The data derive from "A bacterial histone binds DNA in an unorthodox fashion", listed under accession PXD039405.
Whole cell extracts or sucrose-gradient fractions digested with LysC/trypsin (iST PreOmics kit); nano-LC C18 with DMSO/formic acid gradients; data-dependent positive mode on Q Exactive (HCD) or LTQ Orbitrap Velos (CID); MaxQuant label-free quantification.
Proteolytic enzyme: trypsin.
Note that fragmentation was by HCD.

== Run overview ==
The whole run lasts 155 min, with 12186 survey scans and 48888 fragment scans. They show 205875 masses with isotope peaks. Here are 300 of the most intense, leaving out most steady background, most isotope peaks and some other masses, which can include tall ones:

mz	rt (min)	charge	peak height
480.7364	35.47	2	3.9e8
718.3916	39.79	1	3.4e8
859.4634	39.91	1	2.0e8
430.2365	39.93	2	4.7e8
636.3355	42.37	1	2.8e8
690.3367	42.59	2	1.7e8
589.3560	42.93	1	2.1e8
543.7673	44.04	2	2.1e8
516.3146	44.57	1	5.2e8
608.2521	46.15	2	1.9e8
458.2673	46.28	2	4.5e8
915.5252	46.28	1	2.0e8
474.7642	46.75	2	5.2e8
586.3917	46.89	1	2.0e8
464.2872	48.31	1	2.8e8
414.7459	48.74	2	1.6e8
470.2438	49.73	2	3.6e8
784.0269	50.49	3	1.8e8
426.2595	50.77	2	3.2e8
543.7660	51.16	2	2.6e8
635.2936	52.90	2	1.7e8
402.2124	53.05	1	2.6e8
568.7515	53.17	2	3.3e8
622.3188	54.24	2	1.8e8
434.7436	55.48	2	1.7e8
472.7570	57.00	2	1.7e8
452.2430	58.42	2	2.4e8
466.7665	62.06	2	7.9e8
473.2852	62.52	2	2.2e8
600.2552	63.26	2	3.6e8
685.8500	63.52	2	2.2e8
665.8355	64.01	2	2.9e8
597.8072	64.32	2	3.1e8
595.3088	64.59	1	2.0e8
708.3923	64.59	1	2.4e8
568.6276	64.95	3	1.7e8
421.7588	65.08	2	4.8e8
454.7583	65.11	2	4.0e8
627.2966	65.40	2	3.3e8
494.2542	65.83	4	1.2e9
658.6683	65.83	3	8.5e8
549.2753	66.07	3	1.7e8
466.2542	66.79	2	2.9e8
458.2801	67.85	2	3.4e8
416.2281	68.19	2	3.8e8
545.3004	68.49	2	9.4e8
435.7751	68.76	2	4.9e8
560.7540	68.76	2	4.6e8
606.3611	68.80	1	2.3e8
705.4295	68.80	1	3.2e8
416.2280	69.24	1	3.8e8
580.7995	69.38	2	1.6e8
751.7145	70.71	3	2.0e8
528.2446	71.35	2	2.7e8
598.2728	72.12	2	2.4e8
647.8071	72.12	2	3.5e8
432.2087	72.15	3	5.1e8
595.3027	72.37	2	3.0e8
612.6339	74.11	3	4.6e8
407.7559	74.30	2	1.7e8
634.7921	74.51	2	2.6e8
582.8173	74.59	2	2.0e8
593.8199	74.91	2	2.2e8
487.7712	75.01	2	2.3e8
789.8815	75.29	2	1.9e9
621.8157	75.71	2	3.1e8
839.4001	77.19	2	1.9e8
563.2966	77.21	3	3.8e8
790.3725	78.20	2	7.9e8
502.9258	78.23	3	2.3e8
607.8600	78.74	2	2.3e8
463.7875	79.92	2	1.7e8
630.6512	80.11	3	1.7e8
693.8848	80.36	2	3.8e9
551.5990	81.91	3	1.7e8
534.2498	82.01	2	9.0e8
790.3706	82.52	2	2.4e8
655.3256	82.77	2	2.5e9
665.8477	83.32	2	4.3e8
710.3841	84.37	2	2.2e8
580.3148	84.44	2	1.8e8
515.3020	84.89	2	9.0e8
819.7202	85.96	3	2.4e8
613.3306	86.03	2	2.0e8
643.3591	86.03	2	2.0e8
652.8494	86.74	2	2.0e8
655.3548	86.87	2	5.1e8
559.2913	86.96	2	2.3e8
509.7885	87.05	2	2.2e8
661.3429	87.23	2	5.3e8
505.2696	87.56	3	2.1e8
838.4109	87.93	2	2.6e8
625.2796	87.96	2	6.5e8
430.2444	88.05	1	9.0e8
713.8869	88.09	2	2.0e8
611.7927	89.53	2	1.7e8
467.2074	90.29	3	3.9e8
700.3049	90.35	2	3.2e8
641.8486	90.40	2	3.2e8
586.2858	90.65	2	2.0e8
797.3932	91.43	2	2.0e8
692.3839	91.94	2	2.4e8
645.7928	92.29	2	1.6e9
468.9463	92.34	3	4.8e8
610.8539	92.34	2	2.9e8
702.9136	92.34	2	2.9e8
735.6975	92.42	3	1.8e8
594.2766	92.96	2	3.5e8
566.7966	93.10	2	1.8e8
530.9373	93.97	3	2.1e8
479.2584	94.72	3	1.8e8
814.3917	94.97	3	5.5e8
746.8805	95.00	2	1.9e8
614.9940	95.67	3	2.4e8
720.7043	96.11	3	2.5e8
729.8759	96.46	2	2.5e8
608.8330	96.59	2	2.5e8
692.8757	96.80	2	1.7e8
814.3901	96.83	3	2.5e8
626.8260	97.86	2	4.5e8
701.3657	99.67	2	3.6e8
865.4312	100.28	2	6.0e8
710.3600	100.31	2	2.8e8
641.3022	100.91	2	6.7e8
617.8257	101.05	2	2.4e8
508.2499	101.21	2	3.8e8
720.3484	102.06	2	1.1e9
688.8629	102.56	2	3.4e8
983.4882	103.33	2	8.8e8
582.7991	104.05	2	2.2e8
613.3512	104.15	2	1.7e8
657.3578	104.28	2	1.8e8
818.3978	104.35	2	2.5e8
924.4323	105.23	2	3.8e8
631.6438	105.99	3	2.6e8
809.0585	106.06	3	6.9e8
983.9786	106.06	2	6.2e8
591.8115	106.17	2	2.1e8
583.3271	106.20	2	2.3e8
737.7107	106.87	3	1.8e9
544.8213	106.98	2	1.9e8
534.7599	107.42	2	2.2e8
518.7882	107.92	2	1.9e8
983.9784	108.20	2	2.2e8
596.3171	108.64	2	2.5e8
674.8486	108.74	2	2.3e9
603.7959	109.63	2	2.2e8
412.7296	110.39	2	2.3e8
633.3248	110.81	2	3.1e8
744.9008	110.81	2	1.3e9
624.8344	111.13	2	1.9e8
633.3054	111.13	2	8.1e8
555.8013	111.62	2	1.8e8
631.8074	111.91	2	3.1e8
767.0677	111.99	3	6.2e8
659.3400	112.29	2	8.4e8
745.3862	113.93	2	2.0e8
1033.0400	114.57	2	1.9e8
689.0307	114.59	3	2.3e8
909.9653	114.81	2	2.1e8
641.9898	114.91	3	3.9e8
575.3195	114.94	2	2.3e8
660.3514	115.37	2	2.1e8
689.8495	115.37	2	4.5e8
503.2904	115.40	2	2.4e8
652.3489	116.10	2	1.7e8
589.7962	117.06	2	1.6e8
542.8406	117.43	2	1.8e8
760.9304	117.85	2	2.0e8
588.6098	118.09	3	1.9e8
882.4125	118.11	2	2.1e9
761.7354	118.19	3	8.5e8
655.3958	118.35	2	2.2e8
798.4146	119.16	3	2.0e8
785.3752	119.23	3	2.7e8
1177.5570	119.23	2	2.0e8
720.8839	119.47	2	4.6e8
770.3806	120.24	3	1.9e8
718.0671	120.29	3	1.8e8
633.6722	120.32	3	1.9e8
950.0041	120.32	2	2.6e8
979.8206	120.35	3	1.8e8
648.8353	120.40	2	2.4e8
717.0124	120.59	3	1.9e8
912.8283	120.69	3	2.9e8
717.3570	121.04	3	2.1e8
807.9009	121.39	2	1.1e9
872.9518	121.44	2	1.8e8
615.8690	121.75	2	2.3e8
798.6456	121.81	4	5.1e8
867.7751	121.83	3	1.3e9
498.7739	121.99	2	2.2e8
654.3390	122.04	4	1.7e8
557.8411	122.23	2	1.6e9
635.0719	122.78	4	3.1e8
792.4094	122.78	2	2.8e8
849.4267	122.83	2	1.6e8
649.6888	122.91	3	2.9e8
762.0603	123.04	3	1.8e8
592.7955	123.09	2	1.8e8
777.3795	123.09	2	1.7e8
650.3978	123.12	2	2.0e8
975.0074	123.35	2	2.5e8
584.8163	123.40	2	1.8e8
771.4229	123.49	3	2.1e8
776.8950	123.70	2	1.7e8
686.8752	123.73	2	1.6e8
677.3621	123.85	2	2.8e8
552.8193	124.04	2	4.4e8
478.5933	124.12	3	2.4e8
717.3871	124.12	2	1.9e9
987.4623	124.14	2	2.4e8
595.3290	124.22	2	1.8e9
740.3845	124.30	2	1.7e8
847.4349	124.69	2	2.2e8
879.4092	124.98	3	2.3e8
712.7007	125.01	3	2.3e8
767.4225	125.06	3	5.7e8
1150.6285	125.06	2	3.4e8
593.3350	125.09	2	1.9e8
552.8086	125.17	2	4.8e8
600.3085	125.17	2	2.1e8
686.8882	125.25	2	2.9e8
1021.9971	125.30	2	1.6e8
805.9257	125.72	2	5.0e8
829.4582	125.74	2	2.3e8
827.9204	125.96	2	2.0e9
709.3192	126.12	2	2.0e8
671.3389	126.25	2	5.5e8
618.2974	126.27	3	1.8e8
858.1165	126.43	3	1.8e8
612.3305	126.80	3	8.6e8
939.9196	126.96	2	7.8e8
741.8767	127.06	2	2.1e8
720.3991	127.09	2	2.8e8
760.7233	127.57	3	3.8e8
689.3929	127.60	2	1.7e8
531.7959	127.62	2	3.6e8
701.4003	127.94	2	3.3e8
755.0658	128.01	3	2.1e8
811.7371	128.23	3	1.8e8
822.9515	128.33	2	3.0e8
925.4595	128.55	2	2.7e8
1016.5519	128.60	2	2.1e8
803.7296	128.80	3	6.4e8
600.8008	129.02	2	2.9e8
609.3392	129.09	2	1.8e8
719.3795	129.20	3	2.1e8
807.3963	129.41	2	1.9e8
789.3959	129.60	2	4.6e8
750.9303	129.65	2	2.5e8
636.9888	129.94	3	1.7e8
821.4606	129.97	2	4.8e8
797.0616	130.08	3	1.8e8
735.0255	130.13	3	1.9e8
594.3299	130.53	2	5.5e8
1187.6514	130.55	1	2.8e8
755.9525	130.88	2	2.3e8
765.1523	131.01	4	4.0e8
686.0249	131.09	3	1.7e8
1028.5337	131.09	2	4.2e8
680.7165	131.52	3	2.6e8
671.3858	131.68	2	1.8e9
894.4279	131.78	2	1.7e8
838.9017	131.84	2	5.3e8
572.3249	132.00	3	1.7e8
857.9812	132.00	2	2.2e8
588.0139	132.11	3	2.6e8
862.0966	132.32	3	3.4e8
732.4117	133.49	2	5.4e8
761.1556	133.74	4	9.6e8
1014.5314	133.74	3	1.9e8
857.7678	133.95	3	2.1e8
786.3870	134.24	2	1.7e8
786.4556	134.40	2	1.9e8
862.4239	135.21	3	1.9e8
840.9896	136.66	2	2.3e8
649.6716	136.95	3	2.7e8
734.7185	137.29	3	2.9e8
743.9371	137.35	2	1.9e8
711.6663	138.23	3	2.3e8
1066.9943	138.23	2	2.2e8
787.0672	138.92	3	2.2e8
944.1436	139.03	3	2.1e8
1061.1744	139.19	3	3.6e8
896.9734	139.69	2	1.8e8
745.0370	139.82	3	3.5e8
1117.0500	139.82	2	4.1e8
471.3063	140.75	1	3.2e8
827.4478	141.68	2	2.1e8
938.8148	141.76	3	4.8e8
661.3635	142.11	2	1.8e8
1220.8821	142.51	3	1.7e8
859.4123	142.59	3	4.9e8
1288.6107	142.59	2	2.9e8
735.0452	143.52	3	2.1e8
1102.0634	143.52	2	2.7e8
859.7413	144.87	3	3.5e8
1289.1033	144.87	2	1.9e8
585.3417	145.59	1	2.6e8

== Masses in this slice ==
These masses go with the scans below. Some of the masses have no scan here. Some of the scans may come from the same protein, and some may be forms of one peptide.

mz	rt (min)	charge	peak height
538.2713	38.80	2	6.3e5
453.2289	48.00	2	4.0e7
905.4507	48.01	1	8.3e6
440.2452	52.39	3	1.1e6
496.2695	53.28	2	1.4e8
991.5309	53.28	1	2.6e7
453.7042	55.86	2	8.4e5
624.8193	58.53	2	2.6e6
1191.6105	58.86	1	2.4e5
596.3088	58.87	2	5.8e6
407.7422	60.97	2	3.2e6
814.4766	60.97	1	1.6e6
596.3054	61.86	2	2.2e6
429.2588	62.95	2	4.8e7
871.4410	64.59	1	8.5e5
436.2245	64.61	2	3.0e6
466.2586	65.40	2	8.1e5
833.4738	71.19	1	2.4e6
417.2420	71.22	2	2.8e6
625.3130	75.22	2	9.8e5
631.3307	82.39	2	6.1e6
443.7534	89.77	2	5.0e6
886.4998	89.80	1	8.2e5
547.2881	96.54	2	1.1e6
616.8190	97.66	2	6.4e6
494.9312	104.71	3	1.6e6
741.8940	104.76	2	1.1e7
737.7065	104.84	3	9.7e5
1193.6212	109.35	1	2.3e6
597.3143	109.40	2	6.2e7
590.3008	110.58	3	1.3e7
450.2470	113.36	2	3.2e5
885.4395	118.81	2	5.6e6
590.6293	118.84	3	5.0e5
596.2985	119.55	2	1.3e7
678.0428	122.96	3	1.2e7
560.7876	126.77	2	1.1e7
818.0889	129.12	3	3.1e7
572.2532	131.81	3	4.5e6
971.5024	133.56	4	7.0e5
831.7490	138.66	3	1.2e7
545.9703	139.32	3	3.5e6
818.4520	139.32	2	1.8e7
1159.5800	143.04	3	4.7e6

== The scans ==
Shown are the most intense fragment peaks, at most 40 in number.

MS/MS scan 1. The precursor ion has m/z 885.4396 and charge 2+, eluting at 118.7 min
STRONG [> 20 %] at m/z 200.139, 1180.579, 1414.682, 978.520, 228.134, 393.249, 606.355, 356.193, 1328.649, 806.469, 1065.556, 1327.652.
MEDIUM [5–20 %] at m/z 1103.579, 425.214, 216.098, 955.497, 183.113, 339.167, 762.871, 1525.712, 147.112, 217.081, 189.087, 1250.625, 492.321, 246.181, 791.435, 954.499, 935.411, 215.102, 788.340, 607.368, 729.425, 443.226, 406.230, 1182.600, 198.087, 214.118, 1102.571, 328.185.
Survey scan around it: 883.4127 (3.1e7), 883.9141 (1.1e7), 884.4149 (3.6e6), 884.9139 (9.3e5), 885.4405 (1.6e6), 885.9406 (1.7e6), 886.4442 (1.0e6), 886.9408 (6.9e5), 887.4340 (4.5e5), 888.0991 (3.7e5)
Best hit: NIQSFN[+0.9840]SGDTVNVFVK
Posterior probability: 99%
Also possible: n/a
From: Large ribosomal subunit protein bL19 (rplS, Q6ML99)
Annotation: a2 200.139; y11 1180.579; y13 1414.682; y9 978.520; b2 228.134; y3 393.249; y5 606.355; b3 356.193; y12 isotope 1328.649; y7 806.469; y10 1065.556; y12 1327.652; b4-H2O 425.214; internal QS 216.098; b3-NH3 339.167; y14-H2O²⁺ 762.871; y14-NH3 1525.712; y1 147.112; internal DT 217.081; internal DT-CO 189.087; y4 492.321; y2 246.181; b4 443.226; internal QS-H2O 198.087; internal VN 214.118

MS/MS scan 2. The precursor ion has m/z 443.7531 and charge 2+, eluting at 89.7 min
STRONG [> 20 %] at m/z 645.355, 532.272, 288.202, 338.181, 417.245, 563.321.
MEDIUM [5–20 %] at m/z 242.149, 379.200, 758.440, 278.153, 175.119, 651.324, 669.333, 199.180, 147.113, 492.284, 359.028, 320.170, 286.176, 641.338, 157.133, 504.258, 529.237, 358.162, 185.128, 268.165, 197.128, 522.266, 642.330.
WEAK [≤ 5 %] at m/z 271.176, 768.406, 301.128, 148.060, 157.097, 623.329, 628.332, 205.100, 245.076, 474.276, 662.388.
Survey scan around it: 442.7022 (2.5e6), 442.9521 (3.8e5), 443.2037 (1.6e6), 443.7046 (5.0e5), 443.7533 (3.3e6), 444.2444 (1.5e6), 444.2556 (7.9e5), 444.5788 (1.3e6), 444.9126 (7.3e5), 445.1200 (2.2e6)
Best hit: GAILDELR
Posterior probability: 99%
Also possible: n/a
From: RNA polymerase sigma factor (fliA, Q6MI54)
Annotation: y5 645.355; y4 532.272; y2 288.202; y3 417.245; b3 242.149; y6 758.440; y1 175.119; internal AI-CO 157.133; internal LDE 358.162; internal AI 185.128; y2-NH3 271.176; y5-NH3 628.332; internal DE 245.076

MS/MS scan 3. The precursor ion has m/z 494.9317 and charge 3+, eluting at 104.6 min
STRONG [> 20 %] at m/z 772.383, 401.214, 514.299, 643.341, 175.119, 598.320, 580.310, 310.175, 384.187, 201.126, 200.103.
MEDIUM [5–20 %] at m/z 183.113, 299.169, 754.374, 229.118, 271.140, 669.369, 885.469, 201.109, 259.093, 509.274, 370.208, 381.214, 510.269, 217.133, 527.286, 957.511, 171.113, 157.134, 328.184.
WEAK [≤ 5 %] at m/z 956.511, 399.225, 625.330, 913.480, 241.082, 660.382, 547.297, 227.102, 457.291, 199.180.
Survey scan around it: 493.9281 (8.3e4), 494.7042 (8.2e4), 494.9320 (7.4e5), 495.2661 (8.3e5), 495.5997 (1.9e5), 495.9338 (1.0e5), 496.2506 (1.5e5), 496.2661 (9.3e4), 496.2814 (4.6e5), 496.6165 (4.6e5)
Best hit: EVVAQAIEELPER
Posterior probability: 99%
Also possible: n/a
From: RNA polymerase sigma factor (fliA, Q6MI54)
Annotation: y6 772.383; y3 401.214; y4 514.299; y5 643.341; y1 175.119; b6 598.320; b6-H2O 580.310; b3-H2O 310.175; y3-NH3 384.187; a2 201.126; internal AQ 200.103; y6-H2O 754.374; b2 229.118; internal AQA 271.140; y7 885.469; y3²⁺ 201.109; internal EE 259.093; b5-H2O 509.274; internal VAQA 370.208; b4-H2O 381.214; b5 527.286; internal VA 171.113; b3 328.184; y8 956.511; b4 399.225; y5-H2O 625.330; internal EE-H2O 241.082; internal PE 227.102

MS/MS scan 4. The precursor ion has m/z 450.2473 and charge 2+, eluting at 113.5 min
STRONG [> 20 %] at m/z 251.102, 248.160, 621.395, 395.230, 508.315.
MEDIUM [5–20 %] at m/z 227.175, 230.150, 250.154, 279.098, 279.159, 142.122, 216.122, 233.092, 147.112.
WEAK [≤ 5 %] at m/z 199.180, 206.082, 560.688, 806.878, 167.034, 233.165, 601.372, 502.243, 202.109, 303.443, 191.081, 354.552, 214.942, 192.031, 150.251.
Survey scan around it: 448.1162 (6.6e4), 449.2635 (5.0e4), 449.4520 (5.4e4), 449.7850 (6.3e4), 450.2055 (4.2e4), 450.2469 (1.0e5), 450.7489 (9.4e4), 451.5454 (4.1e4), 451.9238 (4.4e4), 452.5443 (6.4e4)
Best hit: DYLLFTK
Posterior probability: 99%
Also possible: n/a
From: ABC transporter, periplasmic amino acid-binding protein (Bd2450, Q6MKE6)
Annotation: a2 251.102; y2 248.160; y5 621.395; y3 395.230; y4 508.315; internal LL 227.175; y2-H2O 230.150; b2 279.098; y1 147.112; internal LL-CO 199.180

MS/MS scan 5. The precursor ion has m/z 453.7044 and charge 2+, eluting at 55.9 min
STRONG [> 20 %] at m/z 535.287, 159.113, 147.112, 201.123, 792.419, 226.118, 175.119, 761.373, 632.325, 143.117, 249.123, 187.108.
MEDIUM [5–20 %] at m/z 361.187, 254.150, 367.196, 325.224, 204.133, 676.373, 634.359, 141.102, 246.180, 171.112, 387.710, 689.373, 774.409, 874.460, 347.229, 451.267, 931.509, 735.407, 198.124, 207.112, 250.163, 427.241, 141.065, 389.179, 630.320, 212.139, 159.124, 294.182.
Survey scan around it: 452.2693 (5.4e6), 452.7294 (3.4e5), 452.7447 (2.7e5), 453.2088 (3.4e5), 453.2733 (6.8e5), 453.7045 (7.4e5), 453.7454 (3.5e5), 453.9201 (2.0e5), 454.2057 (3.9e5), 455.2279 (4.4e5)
Best hit: unknown

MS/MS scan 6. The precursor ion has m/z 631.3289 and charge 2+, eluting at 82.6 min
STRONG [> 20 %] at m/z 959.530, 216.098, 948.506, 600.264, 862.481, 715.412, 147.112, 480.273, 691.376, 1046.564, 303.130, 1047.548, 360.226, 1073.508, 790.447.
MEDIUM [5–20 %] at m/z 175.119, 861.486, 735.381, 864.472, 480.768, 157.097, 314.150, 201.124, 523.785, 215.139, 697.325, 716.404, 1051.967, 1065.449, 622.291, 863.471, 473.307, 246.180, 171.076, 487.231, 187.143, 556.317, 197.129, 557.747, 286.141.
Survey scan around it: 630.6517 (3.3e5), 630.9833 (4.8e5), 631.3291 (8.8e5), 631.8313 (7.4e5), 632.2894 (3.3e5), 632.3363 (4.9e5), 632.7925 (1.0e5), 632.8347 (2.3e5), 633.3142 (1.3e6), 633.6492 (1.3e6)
Best hit: TNSPFNQLNVK
Posterior probability: 99%
Also possible: n/a
From: RNA polymerase sigma factor (fliA, Q6MI54)
Annotation: y8 959.530; b2 216.098; y7 862.481; y6 715.412; y1 147.112; y8²⁺ 480.273; y9 1046.564; b3 303.130; y3 360.226; y9²⁺ 523.785; y4 473.307; y2 246.180; internal PFNQ 487.231

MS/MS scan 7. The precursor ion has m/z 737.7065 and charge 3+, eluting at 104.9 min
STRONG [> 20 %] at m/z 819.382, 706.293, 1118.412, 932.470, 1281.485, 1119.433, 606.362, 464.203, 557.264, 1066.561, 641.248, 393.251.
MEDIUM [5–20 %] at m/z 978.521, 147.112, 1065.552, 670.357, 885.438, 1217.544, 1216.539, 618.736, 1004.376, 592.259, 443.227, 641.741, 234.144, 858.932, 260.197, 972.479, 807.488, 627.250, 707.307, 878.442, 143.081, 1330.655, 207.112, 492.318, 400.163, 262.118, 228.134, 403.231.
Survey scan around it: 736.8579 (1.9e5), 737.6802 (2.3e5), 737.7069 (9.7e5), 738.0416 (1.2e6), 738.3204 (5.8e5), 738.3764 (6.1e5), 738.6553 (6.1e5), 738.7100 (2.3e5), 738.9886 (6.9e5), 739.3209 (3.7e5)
Compared with scan 1, the neutral mass is about 441.23 Da heavier. The peaks in common include scan 1's y1, y3, y4, y5, y9 and y10.
Best hit: AANK[+58.0055]NIQSFNSGDTVNVFVK
Posterior probability: 70%
Also possible: n/a
From: Large ribosomal subunit protein bL19 (rplS, Q6ML99), if the peptide is right
Annotation: y5 606.362; b5 557.264; y3 393.251; y9 978.521; y1 147.112; y10 1065.552; b8 885.438; b4 443.227; b2 143.081; y4 492.318

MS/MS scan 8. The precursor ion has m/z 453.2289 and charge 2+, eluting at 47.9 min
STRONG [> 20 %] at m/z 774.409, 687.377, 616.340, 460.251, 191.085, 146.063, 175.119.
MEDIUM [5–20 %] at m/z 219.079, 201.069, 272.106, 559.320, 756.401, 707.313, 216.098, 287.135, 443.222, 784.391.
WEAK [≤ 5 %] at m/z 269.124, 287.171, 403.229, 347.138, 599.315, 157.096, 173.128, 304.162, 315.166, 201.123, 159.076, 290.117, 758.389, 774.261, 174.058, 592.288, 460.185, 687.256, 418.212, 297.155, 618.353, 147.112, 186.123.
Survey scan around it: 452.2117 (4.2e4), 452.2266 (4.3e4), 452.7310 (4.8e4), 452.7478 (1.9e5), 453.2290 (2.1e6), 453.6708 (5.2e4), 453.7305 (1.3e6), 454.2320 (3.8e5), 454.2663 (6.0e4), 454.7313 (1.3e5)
Best hit: MSAGVGVER
Posterior probability: 99%
Also possible: n/a
From: Large ribosomal subunit protein bL19 (rplS, Q6ML99)
Annotation: y8 774.409; y7 687.377; y6 616.340; y4 460.251; a2 191.085; y1 175.119; b2 219.079; b2-H2O 201.069; b3-H2O 272.106; y5 559.320; y8-H2O 756.401; internal SAG 216.098; y2-NH3 287.135; y4-NH3 443.222; y3 403.229; b4 347.138; y6-NH3 599.315; internal GV 157.096; y2 304.162; internal SAGV 315.166; internal SA 159.076; b3 290.117

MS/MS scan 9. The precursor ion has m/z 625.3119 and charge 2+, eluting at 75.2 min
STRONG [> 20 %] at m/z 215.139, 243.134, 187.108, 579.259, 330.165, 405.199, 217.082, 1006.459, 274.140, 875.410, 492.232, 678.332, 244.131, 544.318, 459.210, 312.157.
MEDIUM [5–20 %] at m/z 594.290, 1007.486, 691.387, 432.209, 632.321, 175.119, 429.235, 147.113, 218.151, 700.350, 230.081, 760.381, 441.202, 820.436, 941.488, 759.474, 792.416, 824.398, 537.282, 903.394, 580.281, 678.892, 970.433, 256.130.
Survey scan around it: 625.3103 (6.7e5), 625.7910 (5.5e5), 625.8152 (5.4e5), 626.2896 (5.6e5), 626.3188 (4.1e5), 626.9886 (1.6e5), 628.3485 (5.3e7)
Best hit: IESELVSSK[+58.0055]AE
Posterior probability: 70%
Also possible: n/a
From: Large ribosomal subunit protein bL19 (rplS, Q6ML99), if the peptide is right
Annotation: a2 215.139; b2 243.134; internal VS 187.108; y5 579.259; b3 330.165; y3 405.199; internal ES 217.082; internal SK[+58.0055] 274.140; y4 492.232; y6 678.332; b4 459.210; b3-H2O 312.157; y9 1007.486; internal SSK[+58.0055]A 432.209; internal SELV 429.235; b4-H2O 441.202; internal SK[+58.0055]-H2O 256.130

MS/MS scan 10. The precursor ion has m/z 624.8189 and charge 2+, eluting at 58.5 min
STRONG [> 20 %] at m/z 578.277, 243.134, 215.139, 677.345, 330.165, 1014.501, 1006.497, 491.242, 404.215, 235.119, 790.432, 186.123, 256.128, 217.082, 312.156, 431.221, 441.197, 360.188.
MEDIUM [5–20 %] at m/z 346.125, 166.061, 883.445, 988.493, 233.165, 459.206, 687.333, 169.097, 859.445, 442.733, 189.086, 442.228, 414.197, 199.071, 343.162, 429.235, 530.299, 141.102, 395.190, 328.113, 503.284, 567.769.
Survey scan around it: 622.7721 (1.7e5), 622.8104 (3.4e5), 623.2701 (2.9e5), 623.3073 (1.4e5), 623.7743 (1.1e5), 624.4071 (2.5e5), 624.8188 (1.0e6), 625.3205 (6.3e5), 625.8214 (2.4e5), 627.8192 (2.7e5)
Best hit: IESELVSSK[+57.0215]AE
Posterior probability: 70%
Also possible: n/a
From: Large ribosomal subunit protein bL19 (rplS, Q6ML99), if the peptide is right
Annotation: y5 578.277; b2 243.134; a2 215.139; y6 677.345; b3 330.165; y9 1006.497; y4 491.242; y3 404.215; y7 790.432; internal ES 217.082; b3-H2O 312.156; internal SSK[+57.0215]A 431.221; b4-H2O 441.197; internal SSK[+57.0215] 360.188; internal ESE 346.125; y9-H2O 988.493; b4 459.206; internal ES-CO 189.086; internal ES-H2O 199.071; internal SELV 429.235; internal ESE-H2O 328.113

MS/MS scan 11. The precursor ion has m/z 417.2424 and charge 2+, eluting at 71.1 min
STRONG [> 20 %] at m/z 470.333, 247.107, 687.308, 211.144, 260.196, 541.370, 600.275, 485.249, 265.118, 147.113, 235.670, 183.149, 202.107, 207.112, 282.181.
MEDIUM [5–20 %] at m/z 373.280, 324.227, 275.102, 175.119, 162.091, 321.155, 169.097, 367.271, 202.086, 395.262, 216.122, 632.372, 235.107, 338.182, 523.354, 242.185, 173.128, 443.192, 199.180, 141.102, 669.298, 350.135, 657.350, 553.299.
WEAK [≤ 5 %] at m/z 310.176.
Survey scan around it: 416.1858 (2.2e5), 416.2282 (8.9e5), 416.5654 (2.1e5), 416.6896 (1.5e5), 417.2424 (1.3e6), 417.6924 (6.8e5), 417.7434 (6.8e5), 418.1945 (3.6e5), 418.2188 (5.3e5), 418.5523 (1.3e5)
Best hit: EYAPLIK
Posterior probability: 99%
Also possible: n/a
From: RNA polymerase sigma factor (fliA, Q6MI54)
Annotation: y4 470.333; y2 260.196; y5 541.370; a2 265.118; y1 147.113; y4²⁺ 235.670; internal APL 282.181; y3 373.280; internal PLI 324.227; b2-H2O 275.102; internal APLI 395.262; y2-H2O 242.185; b4-H2O 443.192

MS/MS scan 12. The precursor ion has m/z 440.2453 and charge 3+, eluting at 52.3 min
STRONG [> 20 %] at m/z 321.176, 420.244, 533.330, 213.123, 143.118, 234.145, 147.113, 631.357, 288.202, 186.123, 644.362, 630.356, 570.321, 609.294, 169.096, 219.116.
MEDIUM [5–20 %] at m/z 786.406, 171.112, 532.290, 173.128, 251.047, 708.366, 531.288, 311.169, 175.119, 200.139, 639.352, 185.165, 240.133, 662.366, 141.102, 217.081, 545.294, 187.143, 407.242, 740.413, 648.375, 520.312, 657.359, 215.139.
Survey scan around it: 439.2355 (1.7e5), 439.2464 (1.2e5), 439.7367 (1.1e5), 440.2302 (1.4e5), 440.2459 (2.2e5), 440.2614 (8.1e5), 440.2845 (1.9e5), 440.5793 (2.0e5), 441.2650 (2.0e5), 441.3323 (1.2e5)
Best hit: AAK[+57.0215]IESELVSSK
Posterior probability: 70%
Also possible: n/a
From: Large ribosomal subunit protein bL19 (rplS, Q6ML99), if the peptide is right
Annotation: y3 321.176; y4 420.244; y5 533.330; y2 234.145; y1 147.113; y6-H2O 644.362; b5 570.321; b7 786.406; b3-NH3 311.169; b6-H2O 639.352; y6 662.366; internal ES 217.081; b6 657.359

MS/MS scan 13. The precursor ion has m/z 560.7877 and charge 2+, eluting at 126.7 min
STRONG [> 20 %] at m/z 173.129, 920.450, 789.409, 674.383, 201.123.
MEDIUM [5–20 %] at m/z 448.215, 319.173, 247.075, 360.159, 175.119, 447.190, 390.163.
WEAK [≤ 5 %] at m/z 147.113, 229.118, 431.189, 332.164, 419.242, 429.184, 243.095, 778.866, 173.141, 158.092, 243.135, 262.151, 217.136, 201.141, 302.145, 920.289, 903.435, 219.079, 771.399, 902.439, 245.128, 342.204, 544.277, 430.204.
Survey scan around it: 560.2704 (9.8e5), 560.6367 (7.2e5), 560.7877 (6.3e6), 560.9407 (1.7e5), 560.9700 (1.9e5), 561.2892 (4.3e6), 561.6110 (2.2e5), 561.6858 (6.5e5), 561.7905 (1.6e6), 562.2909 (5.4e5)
Best hit: SIMDILEGSR
Posterior probability: 99%
Also possible: n/a
From: RNA polymerase sigma factor (fliA, Q6MI54)
Annotation: a2 173.129; y8 920.450; y7 789.409; y6 674.383; b2 201.123; y4 448.215; y3 319.173; internal MD 247.075; internal IMD 360.159; y1 175.119; b4 447.190; internal DI 229.118; y4-NH3 431.189; b3 332.164; b4-H2O 429.184; y1-NH3 158.092; internal LE 243.135; y2 262.151; y3-NH3 302.145; y8-H2O isotope 903.435; internal MD-CO 219.079; y7-H2O 771.399; y8-H2O 902.439; internal DIL 342.204; y5-NH3 544.277; y4-H2O 430.204

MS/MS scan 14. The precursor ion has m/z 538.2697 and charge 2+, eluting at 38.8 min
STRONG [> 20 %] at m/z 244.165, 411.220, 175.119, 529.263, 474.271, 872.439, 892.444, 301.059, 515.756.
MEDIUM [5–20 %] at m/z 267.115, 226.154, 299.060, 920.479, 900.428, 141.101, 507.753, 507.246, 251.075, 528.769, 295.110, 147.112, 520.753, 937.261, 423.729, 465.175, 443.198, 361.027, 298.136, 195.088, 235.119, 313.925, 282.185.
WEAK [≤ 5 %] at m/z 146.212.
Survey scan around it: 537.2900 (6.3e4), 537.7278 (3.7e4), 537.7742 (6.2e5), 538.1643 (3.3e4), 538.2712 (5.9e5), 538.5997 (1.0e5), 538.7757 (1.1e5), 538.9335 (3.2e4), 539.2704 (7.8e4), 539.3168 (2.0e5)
Best hit: unidentified

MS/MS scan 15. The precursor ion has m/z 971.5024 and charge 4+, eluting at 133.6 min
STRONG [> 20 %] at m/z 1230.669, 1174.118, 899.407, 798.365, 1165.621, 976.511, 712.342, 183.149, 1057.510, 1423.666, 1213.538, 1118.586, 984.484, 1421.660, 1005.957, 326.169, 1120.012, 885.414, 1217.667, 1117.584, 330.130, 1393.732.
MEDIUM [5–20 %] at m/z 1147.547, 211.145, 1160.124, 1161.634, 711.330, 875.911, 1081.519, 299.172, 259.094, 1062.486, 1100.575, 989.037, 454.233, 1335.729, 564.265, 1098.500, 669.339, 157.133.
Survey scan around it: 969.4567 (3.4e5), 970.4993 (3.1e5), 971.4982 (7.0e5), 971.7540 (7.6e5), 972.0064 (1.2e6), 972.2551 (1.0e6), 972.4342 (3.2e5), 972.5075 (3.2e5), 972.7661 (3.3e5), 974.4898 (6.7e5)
Best hit: ALNVSIDEFHDLVNQVRPVSLLPIDQATSFSNTDK
Posterior probability: 90%
Also possible: n/a
From: RNA polymerase sigma factor (fliA, Q6MI54)
Annotation: b22²⁺ 1230.669; b21²⁺ 1174.118; y8 899.407; y7 798.365; b21-NH3²⁺ 1165.621; y13²⁺ 712.342; internal LP-CO 183.149; y13 1423.666; y11 1213.538; internal PID 326.169; b20²⁺ 1117.584; internal LP 211.145; y6 711.330; b3 299.172; internal PIDQ 454.233; b24²⁺ 1335.729; y5 564.265; y10 1098.500; a2 157.133

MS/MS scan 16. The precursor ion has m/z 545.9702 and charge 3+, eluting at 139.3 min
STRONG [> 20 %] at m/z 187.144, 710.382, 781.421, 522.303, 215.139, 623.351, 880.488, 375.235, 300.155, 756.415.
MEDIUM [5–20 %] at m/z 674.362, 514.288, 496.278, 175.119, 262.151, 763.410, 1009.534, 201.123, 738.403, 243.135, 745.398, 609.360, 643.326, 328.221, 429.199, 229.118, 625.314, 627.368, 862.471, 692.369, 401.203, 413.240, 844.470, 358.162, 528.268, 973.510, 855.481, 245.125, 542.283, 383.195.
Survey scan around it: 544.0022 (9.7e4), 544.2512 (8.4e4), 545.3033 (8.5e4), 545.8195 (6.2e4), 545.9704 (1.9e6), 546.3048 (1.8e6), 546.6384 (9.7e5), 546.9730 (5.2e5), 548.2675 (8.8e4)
Best hit: TLIADLEVASTFLSR
Posterior probability: 99%
Also possible: n/a
From: Putative secreted protein (Bd0471, Q6MQJ5)
Annotation: a2 187.144; y6 710.382; y7 781.421; y4 522.303; b2 215.139; y5 623.351; y8 880.488; y3 375.235; internal IAD 300.155; b7 756.415; b5 514.288; b5-H2O 496.278; y1 175.119; y2 262.151; y7-H2O 763.410; y9 1009.534; internal LS 201.123; b7-H2O 738.403; internal LE 243.135; b6-H2O 609.360; b3 328.221; internal ADLE 429.199; internal DL 229.118; b6 627.368; y8-H2O 862.471; y6-H2O 692.369; internal LIAD 413.240; internal DLE 358.162; b8 855.481; y2-NH3 245.125

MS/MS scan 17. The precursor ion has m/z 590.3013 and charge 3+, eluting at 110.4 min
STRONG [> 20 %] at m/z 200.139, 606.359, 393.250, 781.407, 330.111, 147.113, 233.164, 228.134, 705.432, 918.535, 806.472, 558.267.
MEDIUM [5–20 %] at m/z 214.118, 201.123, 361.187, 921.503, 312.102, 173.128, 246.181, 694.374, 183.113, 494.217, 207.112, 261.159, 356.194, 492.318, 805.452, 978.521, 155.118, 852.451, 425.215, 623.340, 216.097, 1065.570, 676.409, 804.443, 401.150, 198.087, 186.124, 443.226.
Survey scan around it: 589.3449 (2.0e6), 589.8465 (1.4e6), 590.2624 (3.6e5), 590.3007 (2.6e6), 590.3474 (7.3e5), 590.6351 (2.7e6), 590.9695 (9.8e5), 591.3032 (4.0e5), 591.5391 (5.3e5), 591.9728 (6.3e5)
Against scan 1, this peptide measures about 0.98 Da lighter. The peaks in common include that scan's y1, y2, y3, y4, y5, y7, y9 and y10.
Best hit: NIQSFNSGDTVNVFVK
Posterior probability: 99%
Also possible: n/a
From: Large ribosomal subunit protein bL19 (rplS, Q6ML99)
Annotation: a2 200.139; y5 606.359; y3 393.250; y1 147.113; b2 228.134; y6 705.432; y7 806.472; internal VN 214.118; internal TV 201.123; internal NVF 361.187; y8 921.503; internal TV-CO 173.128; y2 246.181; internal TV-H2O 183.113; b3 356.194; y4 492.318; y9 978.521; b4-H2O 425.215; internal QS 216.097; y10 1065.570; internal QS-H2O 198.087; internal VN-CO 186.124; b4 443.226

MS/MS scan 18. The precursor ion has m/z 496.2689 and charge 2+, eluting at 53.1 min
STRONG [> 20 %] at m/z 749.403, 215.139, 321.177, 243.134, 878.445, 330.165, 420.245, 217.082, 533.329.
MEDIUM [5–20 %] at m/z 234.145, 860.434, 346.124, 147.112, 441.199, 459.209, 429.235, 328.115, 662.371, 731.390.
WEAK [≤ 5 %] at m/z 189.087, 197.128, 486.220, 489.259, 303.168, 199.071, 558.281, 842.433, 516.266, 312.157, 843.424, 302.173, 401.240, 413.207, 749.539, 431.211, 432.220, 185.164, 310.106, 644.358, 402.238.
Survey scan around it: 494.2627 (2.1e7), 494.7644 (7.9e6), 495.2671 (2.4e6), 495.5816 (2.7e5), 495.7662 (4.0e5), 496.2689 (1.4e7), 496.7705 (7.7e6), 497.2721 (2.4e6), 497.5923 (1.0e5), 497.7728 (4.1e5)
Best hit: IESELVSSK
Posterior probability: 99%
Also possible: n/a
From: Large ribosomal subunit protein bL19 (rplS, Q6ML99)
Annotation: y7 749.403; a2 215.139; y3 321.177; b2 243.134; y8 878.445; b3 330.165; y4 420.245; internal ES 217.082; y5 533.329; y2 234.145; y8-H2O 860.434; internal ESE 346.124; y1 147.112; b4-H2O 441.199; b4 459.209; internal SELV 429.235; internal ESE-H2O 328.115; y6 662.371; y7-H2O 731.390; internal ES-CO 189.087; y3-H2O 303.168; internal ES-H2O 199.071; b3-H2O 312.157; a3 302.173; y8-NH3²⁺ 431.211; y6-H2O 644.358; y4-H2O 402.238

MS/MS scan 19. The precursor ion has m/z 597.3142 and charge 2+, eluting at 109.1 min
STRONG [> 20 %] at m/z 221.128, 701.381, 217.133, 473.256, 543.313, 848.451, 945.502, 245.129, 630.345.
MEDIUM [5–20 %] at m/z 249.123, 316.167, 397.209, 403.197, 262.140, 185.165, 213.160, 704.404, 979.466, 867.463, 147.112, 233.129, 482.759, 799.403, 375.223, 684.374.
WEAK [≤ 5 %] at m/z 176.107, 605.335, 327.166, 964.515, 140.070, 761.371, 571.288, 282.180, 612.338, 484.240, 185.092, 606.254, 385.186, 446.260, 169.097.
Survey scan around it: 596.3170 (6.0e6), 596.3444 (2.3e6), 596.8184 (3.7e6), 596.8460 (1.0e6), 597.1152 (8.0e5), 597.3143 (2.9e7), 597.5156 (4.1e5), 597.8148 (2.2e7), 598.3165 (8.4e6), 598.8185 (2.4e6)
Best hit: TFPFASPALDK
Posterior probability: 99%
Also possible: n/a
From: Large ribosomal subunit protein bL19 (rplS, Q6ML99)
Annotation: a2 221.128; y7 701.381; internal FP-CO 217.133; y9²⁺ 473.256; y5 543.313; y8 848.451; y9 945.502; internal FP 245.129; y6 630.345; b2 249.123; internal PFA 316.167; internal PALD 397.209; internal PFAS 403.197; y2 262.140; y1 147.112; y3 375.223; internal ASPA 327.166; internal PFASPA 571.288; internal PAL 282.180; y6-H2O 612.338; internal SP 185.092; y4 446.260; internal PA 169.097

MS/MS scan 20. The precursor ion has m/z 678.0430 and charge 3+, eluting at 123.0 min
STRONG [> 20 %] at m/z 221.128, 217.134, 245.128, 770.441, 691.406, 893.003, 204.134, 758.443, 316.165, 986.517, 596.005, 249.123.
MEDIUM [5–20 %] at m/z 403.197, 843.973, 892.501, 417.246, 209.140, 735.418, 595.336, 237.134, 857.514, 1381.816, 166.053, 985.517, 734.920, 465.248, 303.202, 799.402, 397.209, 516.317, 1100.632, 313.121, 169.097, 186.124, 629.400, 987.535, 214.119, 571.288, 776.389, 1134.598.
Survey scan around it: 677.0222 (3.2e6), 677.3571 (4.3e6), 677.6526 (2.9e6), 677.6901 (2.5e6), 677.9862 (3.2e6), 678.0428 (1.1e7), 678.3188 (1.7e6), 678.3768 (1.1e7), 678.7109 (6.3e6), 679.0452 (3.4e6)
Relative to scan 19, the neutral mass is about 838.49 Da heavier. Shared peaks include that scan's b2. Shifted by that mass, divided by the ion's charge: scan 19's y2 to 1100.632 (y10 here), y5 to 1381.816 (y13 here), y9²⁺ to 892.501 (y17²⁺ here).
Best hit: TFPFASPALDKVEIVNVGK
Posterior probability: 70%
Also possible: TFPFASPALDKVELVNVGK [25%]
From: Large ribosomal subunit protein bL19 (rplS, Q6ML99)
Annotation (first sequence): a2 221.128; internal FP-CO 217.134; internal FP 245.128; y15²⁺ 770.441; y13²⁺ 691.406; y17²⁺ isotope 893.003; y2 204.134; y7 758.443; internal PFA 316.165; b2 249.123; internal PFAS 403.197; y16²⁺ 843.973; y17²⁺ 892.501; y4 417.246; y14²⁺ isotope 735.418; y17³⁺ 595.336; y8 857.514; y13 1381.816; y14²⁺ 734.920; y3 303.202; internal PALD 397.209; y5 516.317; y10 1100.632; internal PA 169.097; y2-H2O 186.124; y6 629.400; internal VN 214.119; internal PFASPA 571.288

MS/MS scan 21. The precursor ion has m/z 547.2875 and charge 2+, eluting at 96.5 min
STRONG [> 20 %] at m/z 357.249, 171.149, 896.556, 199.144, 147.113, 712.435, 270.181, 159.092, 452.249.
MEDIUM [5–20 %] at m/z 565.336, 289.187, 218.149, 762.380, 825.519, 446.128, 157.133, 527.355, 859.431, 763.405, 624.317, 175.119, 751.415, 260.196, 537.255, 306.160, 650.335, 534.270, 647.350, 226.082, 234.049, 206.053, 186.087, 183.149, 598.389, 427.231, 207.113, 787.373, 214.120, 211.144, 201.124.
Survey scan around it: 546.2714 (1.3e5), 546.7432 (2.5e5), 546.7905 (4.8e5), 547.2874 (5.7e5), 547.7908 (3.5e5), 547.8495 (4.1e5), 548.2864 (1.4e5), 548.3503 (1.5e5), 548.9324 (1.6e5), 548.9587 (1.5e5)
Best hit: QDVWLYAAK
Posterior probability: 99%
Also possible: n/a
From: Pirin family protein (Bd3684, Q6MH72)
Annotation: y1 147.113; imm. W 159.092; y4 452.249; y5 565.336; y3 289.187; y2 218.149; b5-H2O 624.317; y6 751.415; internal WLYA 534.270; b2-H2O 226.082; b6-H2O 787.373; y2-NH3 201.124
Further peaks fit a co-eluting peptide: VVALNAGIPLK, 2+, precursor 547.85. Ions: b2 199.144; y2 260.196; b3 270.181; y3 357.249; y5 527.355; y6 598.389; y7 712.435; y8 825.519; y9 896.556

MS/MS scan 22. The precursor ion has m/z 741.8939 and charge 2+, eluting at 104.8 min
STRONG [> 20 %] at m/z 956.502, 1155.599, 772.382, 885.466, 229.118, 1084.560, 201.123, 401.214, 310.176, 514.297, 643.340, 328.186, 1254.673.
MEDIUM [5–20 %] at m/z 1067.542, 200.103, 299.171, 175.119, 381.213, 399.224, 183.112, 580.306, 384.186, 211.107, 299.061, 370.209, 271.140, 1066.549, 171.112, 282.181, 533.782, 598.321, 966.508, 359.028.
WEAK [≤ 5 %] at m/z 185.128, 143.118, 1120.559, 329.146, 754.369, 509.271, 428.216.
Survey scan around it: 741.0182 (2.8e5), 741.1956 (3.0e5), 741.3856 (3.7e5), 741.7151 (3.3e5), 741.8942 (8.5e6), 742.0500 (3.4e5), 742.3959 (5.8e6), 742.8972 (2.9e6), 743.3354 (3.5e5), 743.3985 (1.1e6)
The same neutral mass as scan 3, in a different charge state and at about the same time. The peaks in common include that scan's b6, y1, y3, y4, y5, y6, y7 and y8.
Best hit: EVVAQAIEELPER
Posterior probability: 99%
Also possible: n/a
From: RNA polymerase sigma factor (fliA, Q6MI54)
Annotation: y8 956.502; y10 1155.599; y6 772.382; y7 885.466; b2 229.118; y9 1084.560; a2 201.123; y3 401.214; b3-H2O 310.176; y4 514.297; y5 643.340; b3 328.186; y11 1254.673; y9-NH3 1067.542; internal AQ 200.103; internal VAQ 299.171; y1 175.119; b4-H2O 381.213; b4 399.224; b6-H2O 580.306; y3-NH3 384.186; b2-H2O 211.107; internal VAQA 370.209; internal AQA 271.140; y9-H2O 1066.549; internal VA 171.112; y9-H2O²⁺ 533.782; b6 598.321; internal AI 185.128; internal VA-CO 143.118; y6-H2O 754.369; b5-H2O 509.271

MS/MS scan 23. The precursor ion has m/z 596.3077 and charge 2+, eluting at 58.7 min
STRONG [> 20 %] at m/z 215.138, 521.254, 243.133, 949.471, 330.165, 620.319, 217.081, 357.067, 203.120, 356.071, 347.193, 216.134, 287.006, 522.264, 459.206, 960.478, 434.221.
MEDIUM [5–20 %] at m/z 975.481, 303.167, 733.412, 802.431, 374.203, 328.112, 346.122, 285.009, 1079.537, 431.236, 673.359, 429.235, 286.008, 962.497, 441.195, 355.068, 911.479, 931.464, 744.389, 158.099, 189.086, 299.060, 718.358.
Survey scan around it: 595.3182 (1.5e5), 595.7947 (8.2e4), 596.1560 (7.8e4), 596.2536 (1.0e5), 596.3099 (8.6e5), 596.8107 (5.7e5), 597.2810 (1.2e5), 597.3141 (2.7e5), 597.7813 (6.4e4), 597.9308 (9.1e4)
Relative to scan 18, the neutral mass is about 200.08 Da heavier. The peaks in common include scan 18's b2, b3 and b4. Shifted by that mass: scan 18's y1 to 347.193 (y3 here), y2 to 434.221 (y4 here), y3 to 521.254 (y5 here), y4 to 620.319 (y6 here), y5 to 733.412 (y7 here).
Best hit: IESELVSSKAE
Posterior probability: 99%
Also possible: n/a
From: Large ribosomal subunit protein bL19 (rplS, Q6ML99)
Annotation: a2 215.138; y5 521.254; b2 243.133; y9 949.471; b3 330.165; y6 620.319; internal ES 217.081; y3 347.193; internal SK 216.134; b4 459.206; y4 434.221; internal SSK 303.167; y7 733.412; internal SSKA 374.203; internal ESE-H2O 328.112; internal ESE 346.122; internal SELV 429.235; b4-H2O 441.195; y9-H2O 931.464; internal ES-CO 189.086

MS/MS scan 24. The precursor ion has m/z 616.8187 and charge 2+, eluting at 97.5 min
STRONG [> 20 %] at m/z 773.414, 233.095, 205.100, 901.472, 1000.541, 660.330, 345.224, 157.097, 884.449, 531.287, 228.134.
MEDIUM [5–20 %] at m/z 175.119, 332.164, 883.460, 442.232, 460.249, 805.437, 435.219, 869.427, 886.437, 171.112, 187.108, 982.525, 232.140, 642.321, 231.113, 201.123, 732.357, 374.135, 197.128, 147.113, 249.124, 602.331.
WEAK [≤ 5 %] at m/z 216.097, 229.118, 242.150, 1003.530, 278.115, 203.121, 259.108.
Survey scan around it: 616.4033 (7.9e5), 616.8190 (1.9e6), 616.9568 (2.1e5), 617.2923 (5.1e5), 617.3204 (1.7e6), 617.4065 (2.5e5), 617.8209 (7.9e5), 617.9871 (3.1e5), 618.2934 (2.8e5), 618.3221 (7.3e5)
Best hit: TMVQLEADLGR
Posterior probability: 99%
Also possible: n/a
From: RNA polymerase sigma factor (fliA, Q6MI54)
Annotation: y7 773.414; b2 233.095; a2 205.100; y8 901.472; y9 1000.541; y6 660.330; y3 345.224; y8-NH3 884.449; y5 531.287; internal VQ 228.134; y1 175.119; b3 332.164; y8-H2O 883.460; internal QLEA 442.232; y4 460.249; internal LG 171.112; y9-H2O 982.525; y2 232.140; y6-H2O 642.321; internal DL-CO 201.123; internal DL 229.118; internal QL 242.150

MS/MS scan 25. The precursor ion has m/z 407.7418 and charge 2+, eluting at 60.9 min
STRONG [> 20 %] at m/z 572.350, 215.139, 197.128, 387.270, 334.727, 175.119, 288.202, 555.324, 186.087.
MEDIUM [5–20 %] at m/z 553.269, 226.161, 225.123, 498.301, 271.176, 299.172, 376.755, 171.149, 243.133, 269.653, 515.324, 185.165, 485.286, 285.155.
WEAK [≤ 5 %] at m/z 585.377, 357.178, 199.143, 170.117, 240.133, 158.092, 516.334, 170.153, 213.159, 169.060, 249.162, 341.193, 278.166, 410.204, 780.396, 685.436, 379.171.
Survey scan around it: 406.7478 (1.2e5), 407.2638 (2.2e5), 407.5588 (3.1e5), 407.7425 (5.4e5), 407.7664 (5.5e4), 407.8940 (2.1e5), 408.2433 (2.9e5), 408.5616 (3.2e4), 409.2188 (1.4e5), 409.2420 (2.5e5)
Best hit: EIGQVLR
Posterior probability: 99%
Also possible: n/a
From: RNA polymerase sigma factor (fliA, Q6MI54)
Annotation: y5 572.350; a2 215.139; y3 387.270; y1 175.119; y2 288.202; y5-NH3 555.324; internal GQ 186.087; b2-H2O 225.123; y4-NH3 498.301; y2-NH3 271.176; internal IGQ 299.172; b2 243.133; y4 515.324; internal VL-CO 185.165; internal GQV 285.155; y1-NH3 158.092; internal VL 213.159; y5-NH3²⁺ 278.166; b4-H2O 410.204; y6 685.436

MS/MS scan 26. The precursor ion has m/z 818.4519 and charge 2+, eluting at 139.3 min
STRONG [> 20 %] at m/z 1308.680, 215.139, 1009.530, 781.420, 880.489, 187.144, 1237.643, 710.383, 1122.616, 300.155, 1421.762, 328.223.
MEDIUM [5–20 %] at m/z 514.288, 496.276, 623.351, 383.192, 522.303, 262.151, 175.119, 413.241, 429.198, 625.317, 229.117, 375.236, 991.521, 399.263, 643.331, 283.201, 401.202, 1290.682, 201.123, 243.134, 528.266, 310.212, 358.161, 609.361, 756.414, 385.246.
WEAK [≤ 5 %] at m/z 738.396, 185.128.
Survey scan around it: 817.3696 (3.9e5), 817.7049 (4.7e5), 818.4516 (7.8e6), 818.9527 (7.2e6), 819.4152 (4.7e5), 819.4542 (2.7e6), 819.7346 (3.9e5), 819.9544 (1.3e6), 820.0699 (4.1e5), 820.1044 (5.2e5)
Same neutral mass as scan 16, in a different charge state and at about the same time. Shared peaks include scan 16's y2, y3, y4, y5, y6, y7, y8 and y9.
Best hit: TLIADLEVASTFLSR
Posterior probability: 99%
Also possible: n/a
From: Putative secreted protein (Bd0471, Q6MQJ5)
Annotation: y12 1308.680; b2 215.139; y9 1009.530; y7 781.420; y8 880.489; a2 187.144; y11 1237.643; y6 710.383; y10 1122.616; internal IAD 300.155; y13 1421.762; b3 328.223; b5 514.288; b5-H2O 496.276; y5 623.351; y4 522.303; y2 262.151; y1 175.119; internal LIAD 413.241; internal ADLE 429.198; internal DL 229.117; y3 375.236; y9-H2O 991.521; b4 399.263; internal LS 201.123; internal LE 243.134; b3-H2O 310.212; internal DLE 358.161; b6-H2O 609.361; b7 756.414; internal IA 185.128

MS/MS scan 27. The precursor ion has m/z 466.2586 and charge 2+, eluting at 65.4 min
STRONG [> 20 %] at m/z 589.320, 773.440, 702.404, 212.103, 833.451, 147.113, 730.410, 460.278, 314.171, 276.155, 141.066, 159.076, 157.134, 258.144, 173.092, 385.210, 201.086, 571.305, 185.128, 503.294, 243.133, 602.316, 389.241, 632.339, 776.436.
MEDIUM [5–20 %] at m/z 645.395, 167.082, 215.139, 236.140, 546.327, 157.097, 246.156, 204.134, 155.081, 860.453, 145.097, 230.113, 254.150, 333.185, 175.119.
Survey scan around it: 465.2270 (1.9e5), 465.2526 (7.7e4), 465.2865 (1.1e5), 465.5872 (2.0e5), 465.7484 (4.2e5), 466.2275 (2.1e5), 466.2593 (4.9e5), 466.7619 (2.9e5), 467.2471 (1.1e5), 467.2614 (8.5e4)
Best hit: GTAIEALEK
Posterior probability: 99%
Also possible: n/a
From: ABC transporter, periplasmic amino acid-binding protein (Bd2450, Q6MKE6)
Annotation: y5 589.320; y7 773.440; y6 702.404; b3-H2O 212.103; y1 147.113; y4 460.278; internal AIE 314.171; y2 276.155; b2-H2O 141.066; b2 159.076; internal AI-CO 157.134; y2-H2O 258.144; internal TA 173.092; internal AIEA 385.210; internal EA 201.086; y5-H2O 571.305; internal AI 185.128; internal IE 243.133; y3 389.241; internal IE-CO 215.139; internal TA-H2O 155.081; internal TA-CO 145.097; b3 230.113

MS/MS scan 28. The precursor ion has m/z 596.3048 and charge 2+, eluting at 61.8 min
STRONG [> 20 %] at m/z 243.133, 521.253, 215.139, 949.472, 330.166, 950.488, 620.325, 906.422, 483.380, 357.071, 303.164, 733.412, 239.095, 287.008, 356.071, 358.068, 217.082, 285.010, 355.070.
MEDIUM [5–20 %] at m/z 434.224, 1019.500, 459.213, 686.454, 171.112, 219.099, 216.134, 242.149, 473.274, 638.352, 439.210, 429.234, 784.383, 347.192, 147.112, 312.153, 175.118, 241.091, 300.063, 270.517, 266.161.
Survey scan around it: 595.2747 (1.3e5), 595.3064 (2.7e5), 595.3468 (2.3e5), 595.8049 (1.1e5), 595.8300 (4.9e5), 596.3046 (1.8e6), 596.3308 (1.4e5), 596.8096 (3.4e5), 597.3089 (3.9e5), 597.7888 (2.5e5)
The same precursor as scan 23, but 3 min later. The peaks in common include scan 23's b3, b4, y3, y4, y5, y6, y7 and y9.
Best hit: IESELVSSKAE
Posterior probability: 90%
Also possible: n/a
From: Large ribosomal subunit protein bL19 (rplS, Q6ML99)
Annotation: b2 243.133; y5 521.253; a2 215.139; y9 949.472; b3 330.166; y6 620.325; internal SSK 303.164; y7 733.412; internal ES 217.082; y4 434.224; b4 459.213; y2 219.099; internal SK 216.134; internal SELV 429.234; y3 347.192; b3-H2O 312.153

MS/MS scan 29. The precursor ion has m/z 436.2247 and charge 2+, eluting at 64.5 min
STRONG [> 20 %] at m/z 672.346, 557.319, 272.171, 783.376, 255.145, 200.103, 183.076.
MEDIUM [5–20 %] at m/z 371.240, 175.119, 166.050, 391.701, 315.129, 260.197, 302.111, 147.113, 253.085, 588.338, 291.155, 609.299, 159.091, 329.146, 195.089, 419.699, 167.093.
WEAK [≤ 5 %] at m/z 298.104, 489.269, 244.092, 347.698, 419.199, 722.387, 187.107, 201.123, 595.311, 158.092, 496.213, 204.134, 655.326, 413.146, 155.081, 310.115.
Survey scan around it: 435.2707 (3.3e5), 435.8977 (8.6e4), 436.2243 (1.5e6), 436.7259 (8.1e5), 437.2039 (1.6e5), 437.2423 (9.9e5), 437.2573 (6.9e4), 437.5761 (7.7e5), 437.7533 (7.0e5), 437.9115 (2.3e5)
Best hit: AQDWVPR
Posterior probability: 99%
Also possible: n/a
From: RNA polymerase sigma factor (fliA, Q6MI54)
Annotation: y5 672.346; y4 557.319; y2 272.171; y6-NH3 783.376; y2-NH3 255.145; b2 200.103; b2-NH3 183.076; y3 371.240; y1 175.119; y6-H2O²⁺ 391.701; b3 315.129; internal DW 302.111; imm. W 159.091; b3-NH3 298.104; internal QD 244.092; y1-NH3 158.092; y5-NH3 655.326

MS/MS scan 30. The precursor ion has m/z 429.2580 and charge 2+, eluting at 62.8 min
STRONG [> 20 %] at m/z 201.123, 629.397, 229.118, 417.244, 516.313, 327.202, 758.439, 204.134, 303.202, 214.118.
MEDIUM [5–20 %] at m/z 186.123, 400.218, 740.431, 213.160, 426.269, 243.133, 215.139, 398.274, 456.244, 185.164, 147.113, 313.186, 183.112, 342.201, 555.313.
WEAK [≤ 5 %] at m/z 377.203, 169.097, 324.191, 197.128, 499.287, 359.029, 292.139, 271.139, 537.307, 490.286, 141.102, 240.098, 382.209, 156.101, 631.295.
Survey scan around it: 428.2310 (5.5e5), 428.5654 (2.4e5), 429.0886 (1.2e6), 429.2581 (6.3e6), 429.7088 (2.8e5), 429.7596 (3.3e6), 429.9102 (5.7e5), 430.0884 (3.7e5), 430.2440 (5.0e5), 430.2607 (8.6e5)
Best hit: VEIVNVGK
Posterior probability: 70%
Also possible: VELVNVGK [25%]
From: Large ribosomal subunit protein bL19 (rplS, Q6ML99)
Annotation (first sequence): a2 201.123; y6 629.397; b2 229.118; y4 417.244; y5 516.313; internal IVN 327.202; y7 758.439; y2 204.134; y3 303.202; internal VN 214.118; y2-H2O 186.123; y4-NH3 400.218; y7-H2O 740.431; internal IV 213.160; internal IVNV 426.269; internal EI 243.133; internal EI-CO 215.139; internal EIVN 456.244; internal IV-CO 185.164; y1 147.113; internal VNV 313.186; b3 342.201; b5 555.313; b3-H2O 324.191; y5-NH3 499.287; internal NVG 271.139; b5-H2O 537.307

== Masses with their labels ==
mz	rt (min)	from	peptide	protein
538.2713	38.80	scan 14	unlabelled	-
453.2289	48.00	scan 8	MSAGVGVER	rplS
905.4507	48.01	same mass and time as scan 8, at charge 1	MSAGVGVER	rplS
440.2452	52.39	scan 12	AAK[+57.0215]IESELVSSK (uncertain)	rplS, if the peptide is right
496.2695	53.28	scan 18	IESELVSSK	rplS
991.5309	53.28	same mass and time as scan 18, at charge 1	IESELVSSK	rplS
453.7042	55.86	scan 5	unlabelled	-
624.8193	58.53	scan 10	IESELVSSK[+57.0215]AE (uncertain)	rplS, if the peptide is right
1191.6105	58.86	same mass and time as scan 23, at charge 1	IESELVSSKAE	rplS
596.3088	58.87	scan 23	IESELVSSKAE	rplS
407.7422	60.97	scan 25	EIGQVLR	fliA
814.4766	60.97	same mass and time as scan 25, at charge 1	EIGQVLR	fliA
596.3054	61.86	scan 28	IESELVSSKAE	rplS
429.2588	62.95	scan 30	VEIVNVGK (I or L uncertain)	rplS
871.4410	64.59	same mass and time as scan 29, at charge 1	AQDWVPR	fliA
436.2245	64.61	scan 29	AQDWVPR	fliA
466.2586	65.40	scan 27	GTAIEALEK	ABC transporter, periplasmic amino acid-binding protein (Q6MKE6)
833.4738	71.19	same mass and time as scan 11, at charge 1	EYAPLIK	fliA
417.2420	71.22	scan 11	EYAPLIK	fliA
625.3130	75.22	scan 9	IESELVSSK[+58.0055]AE (uncertain)	rplS, if the peptide is right
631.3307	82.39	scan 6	TNSPFNQLNVK	fliA
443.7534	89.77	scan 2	GAILDELR	fliA
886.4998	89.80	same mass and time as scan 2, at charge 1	GAILDELR	fliA
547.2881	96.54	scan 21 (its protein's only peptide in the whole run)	QDVWLYAAK	Pirin family protein (Q6MH72) (rests on one peptide)
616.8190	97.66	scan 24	TMVQLEADLGR	fliA
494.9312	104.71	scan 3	EVVAQAIEELPER	fliA
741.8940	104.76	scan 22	EVVAQAIEELPER	fliA
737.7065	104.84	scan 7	AANK[+58.0055]NIQSFNSGDTVNVFVK (uncertain)	rplS, if the peptide is right
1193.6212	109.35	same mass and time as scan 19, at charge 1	TFPFASPALDK	rplS
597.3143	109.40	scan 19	TFPFASPALDK	rplS
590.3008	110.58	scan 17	NIQSFNSGDTVNVFVK	rplS
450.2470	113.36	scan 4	DYLLFTK	ABC transporter, periplasmic amino acid-binding protein (Q6MKE6)
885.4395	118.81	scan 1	NIQSFN[+0.9840]SGDTVNVFVK	rplS
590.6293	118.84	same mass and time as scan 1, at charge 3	NIQSFN[+0.9840]SGDTVNVFVK	rplS
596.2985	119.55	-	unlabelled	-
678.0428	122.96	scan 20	TFPFASPALDKVEIVNVGK (I or L uncertain)	rplS
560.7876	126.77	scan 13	SIMDILEGSR	fliA
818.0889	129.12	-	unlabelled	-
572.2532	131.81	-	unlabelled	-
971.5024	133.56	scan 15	ALNVSIDEFHDLVNQVRPVSLLPIDQATSFSNTDK	fliA
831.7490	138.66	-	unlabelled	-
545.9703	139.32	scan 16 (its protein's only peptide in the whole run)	TLIADLEVASTFLSR	Putative secreted protein (Q6MQJ5) (rests on one peptide)
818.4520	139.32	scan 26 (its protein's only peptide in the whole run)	TLIADLEVASTFLSR	Putative secreted protein (Q6MQJ5) (rests on one peptide)
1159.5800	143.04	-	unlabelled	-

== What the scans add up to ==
- Scans 1, 8, 17, 18, 19, 20, 23, 28 and 30: 7 peptides of Large ribosomal subunit protein bL19 (rplS, Q6ML99). These scans cover residues 19-34, 67-94 and 113-123 of its 123 residues. Scans 7, 9, 10 and 12 may belong here too.
- Scans 2, 3, 6, 11, 13, 15, 22, 24, 25 and 29: 9 peptides of RNA polymerase sigma factor (fliA, Q6MI54). These scans cover residues 29-35, 87-101, 113-123, 133-167, 169-189, 193-205 and 222-228 of its 261 residues.
- Scans 4 and 27: 2 peptides of ABC transporter, periplasmic amino acid-binding protein (Bd2450, Q6MKE6). These scans cover residues 40-48 and 89-95 of its 239 residues.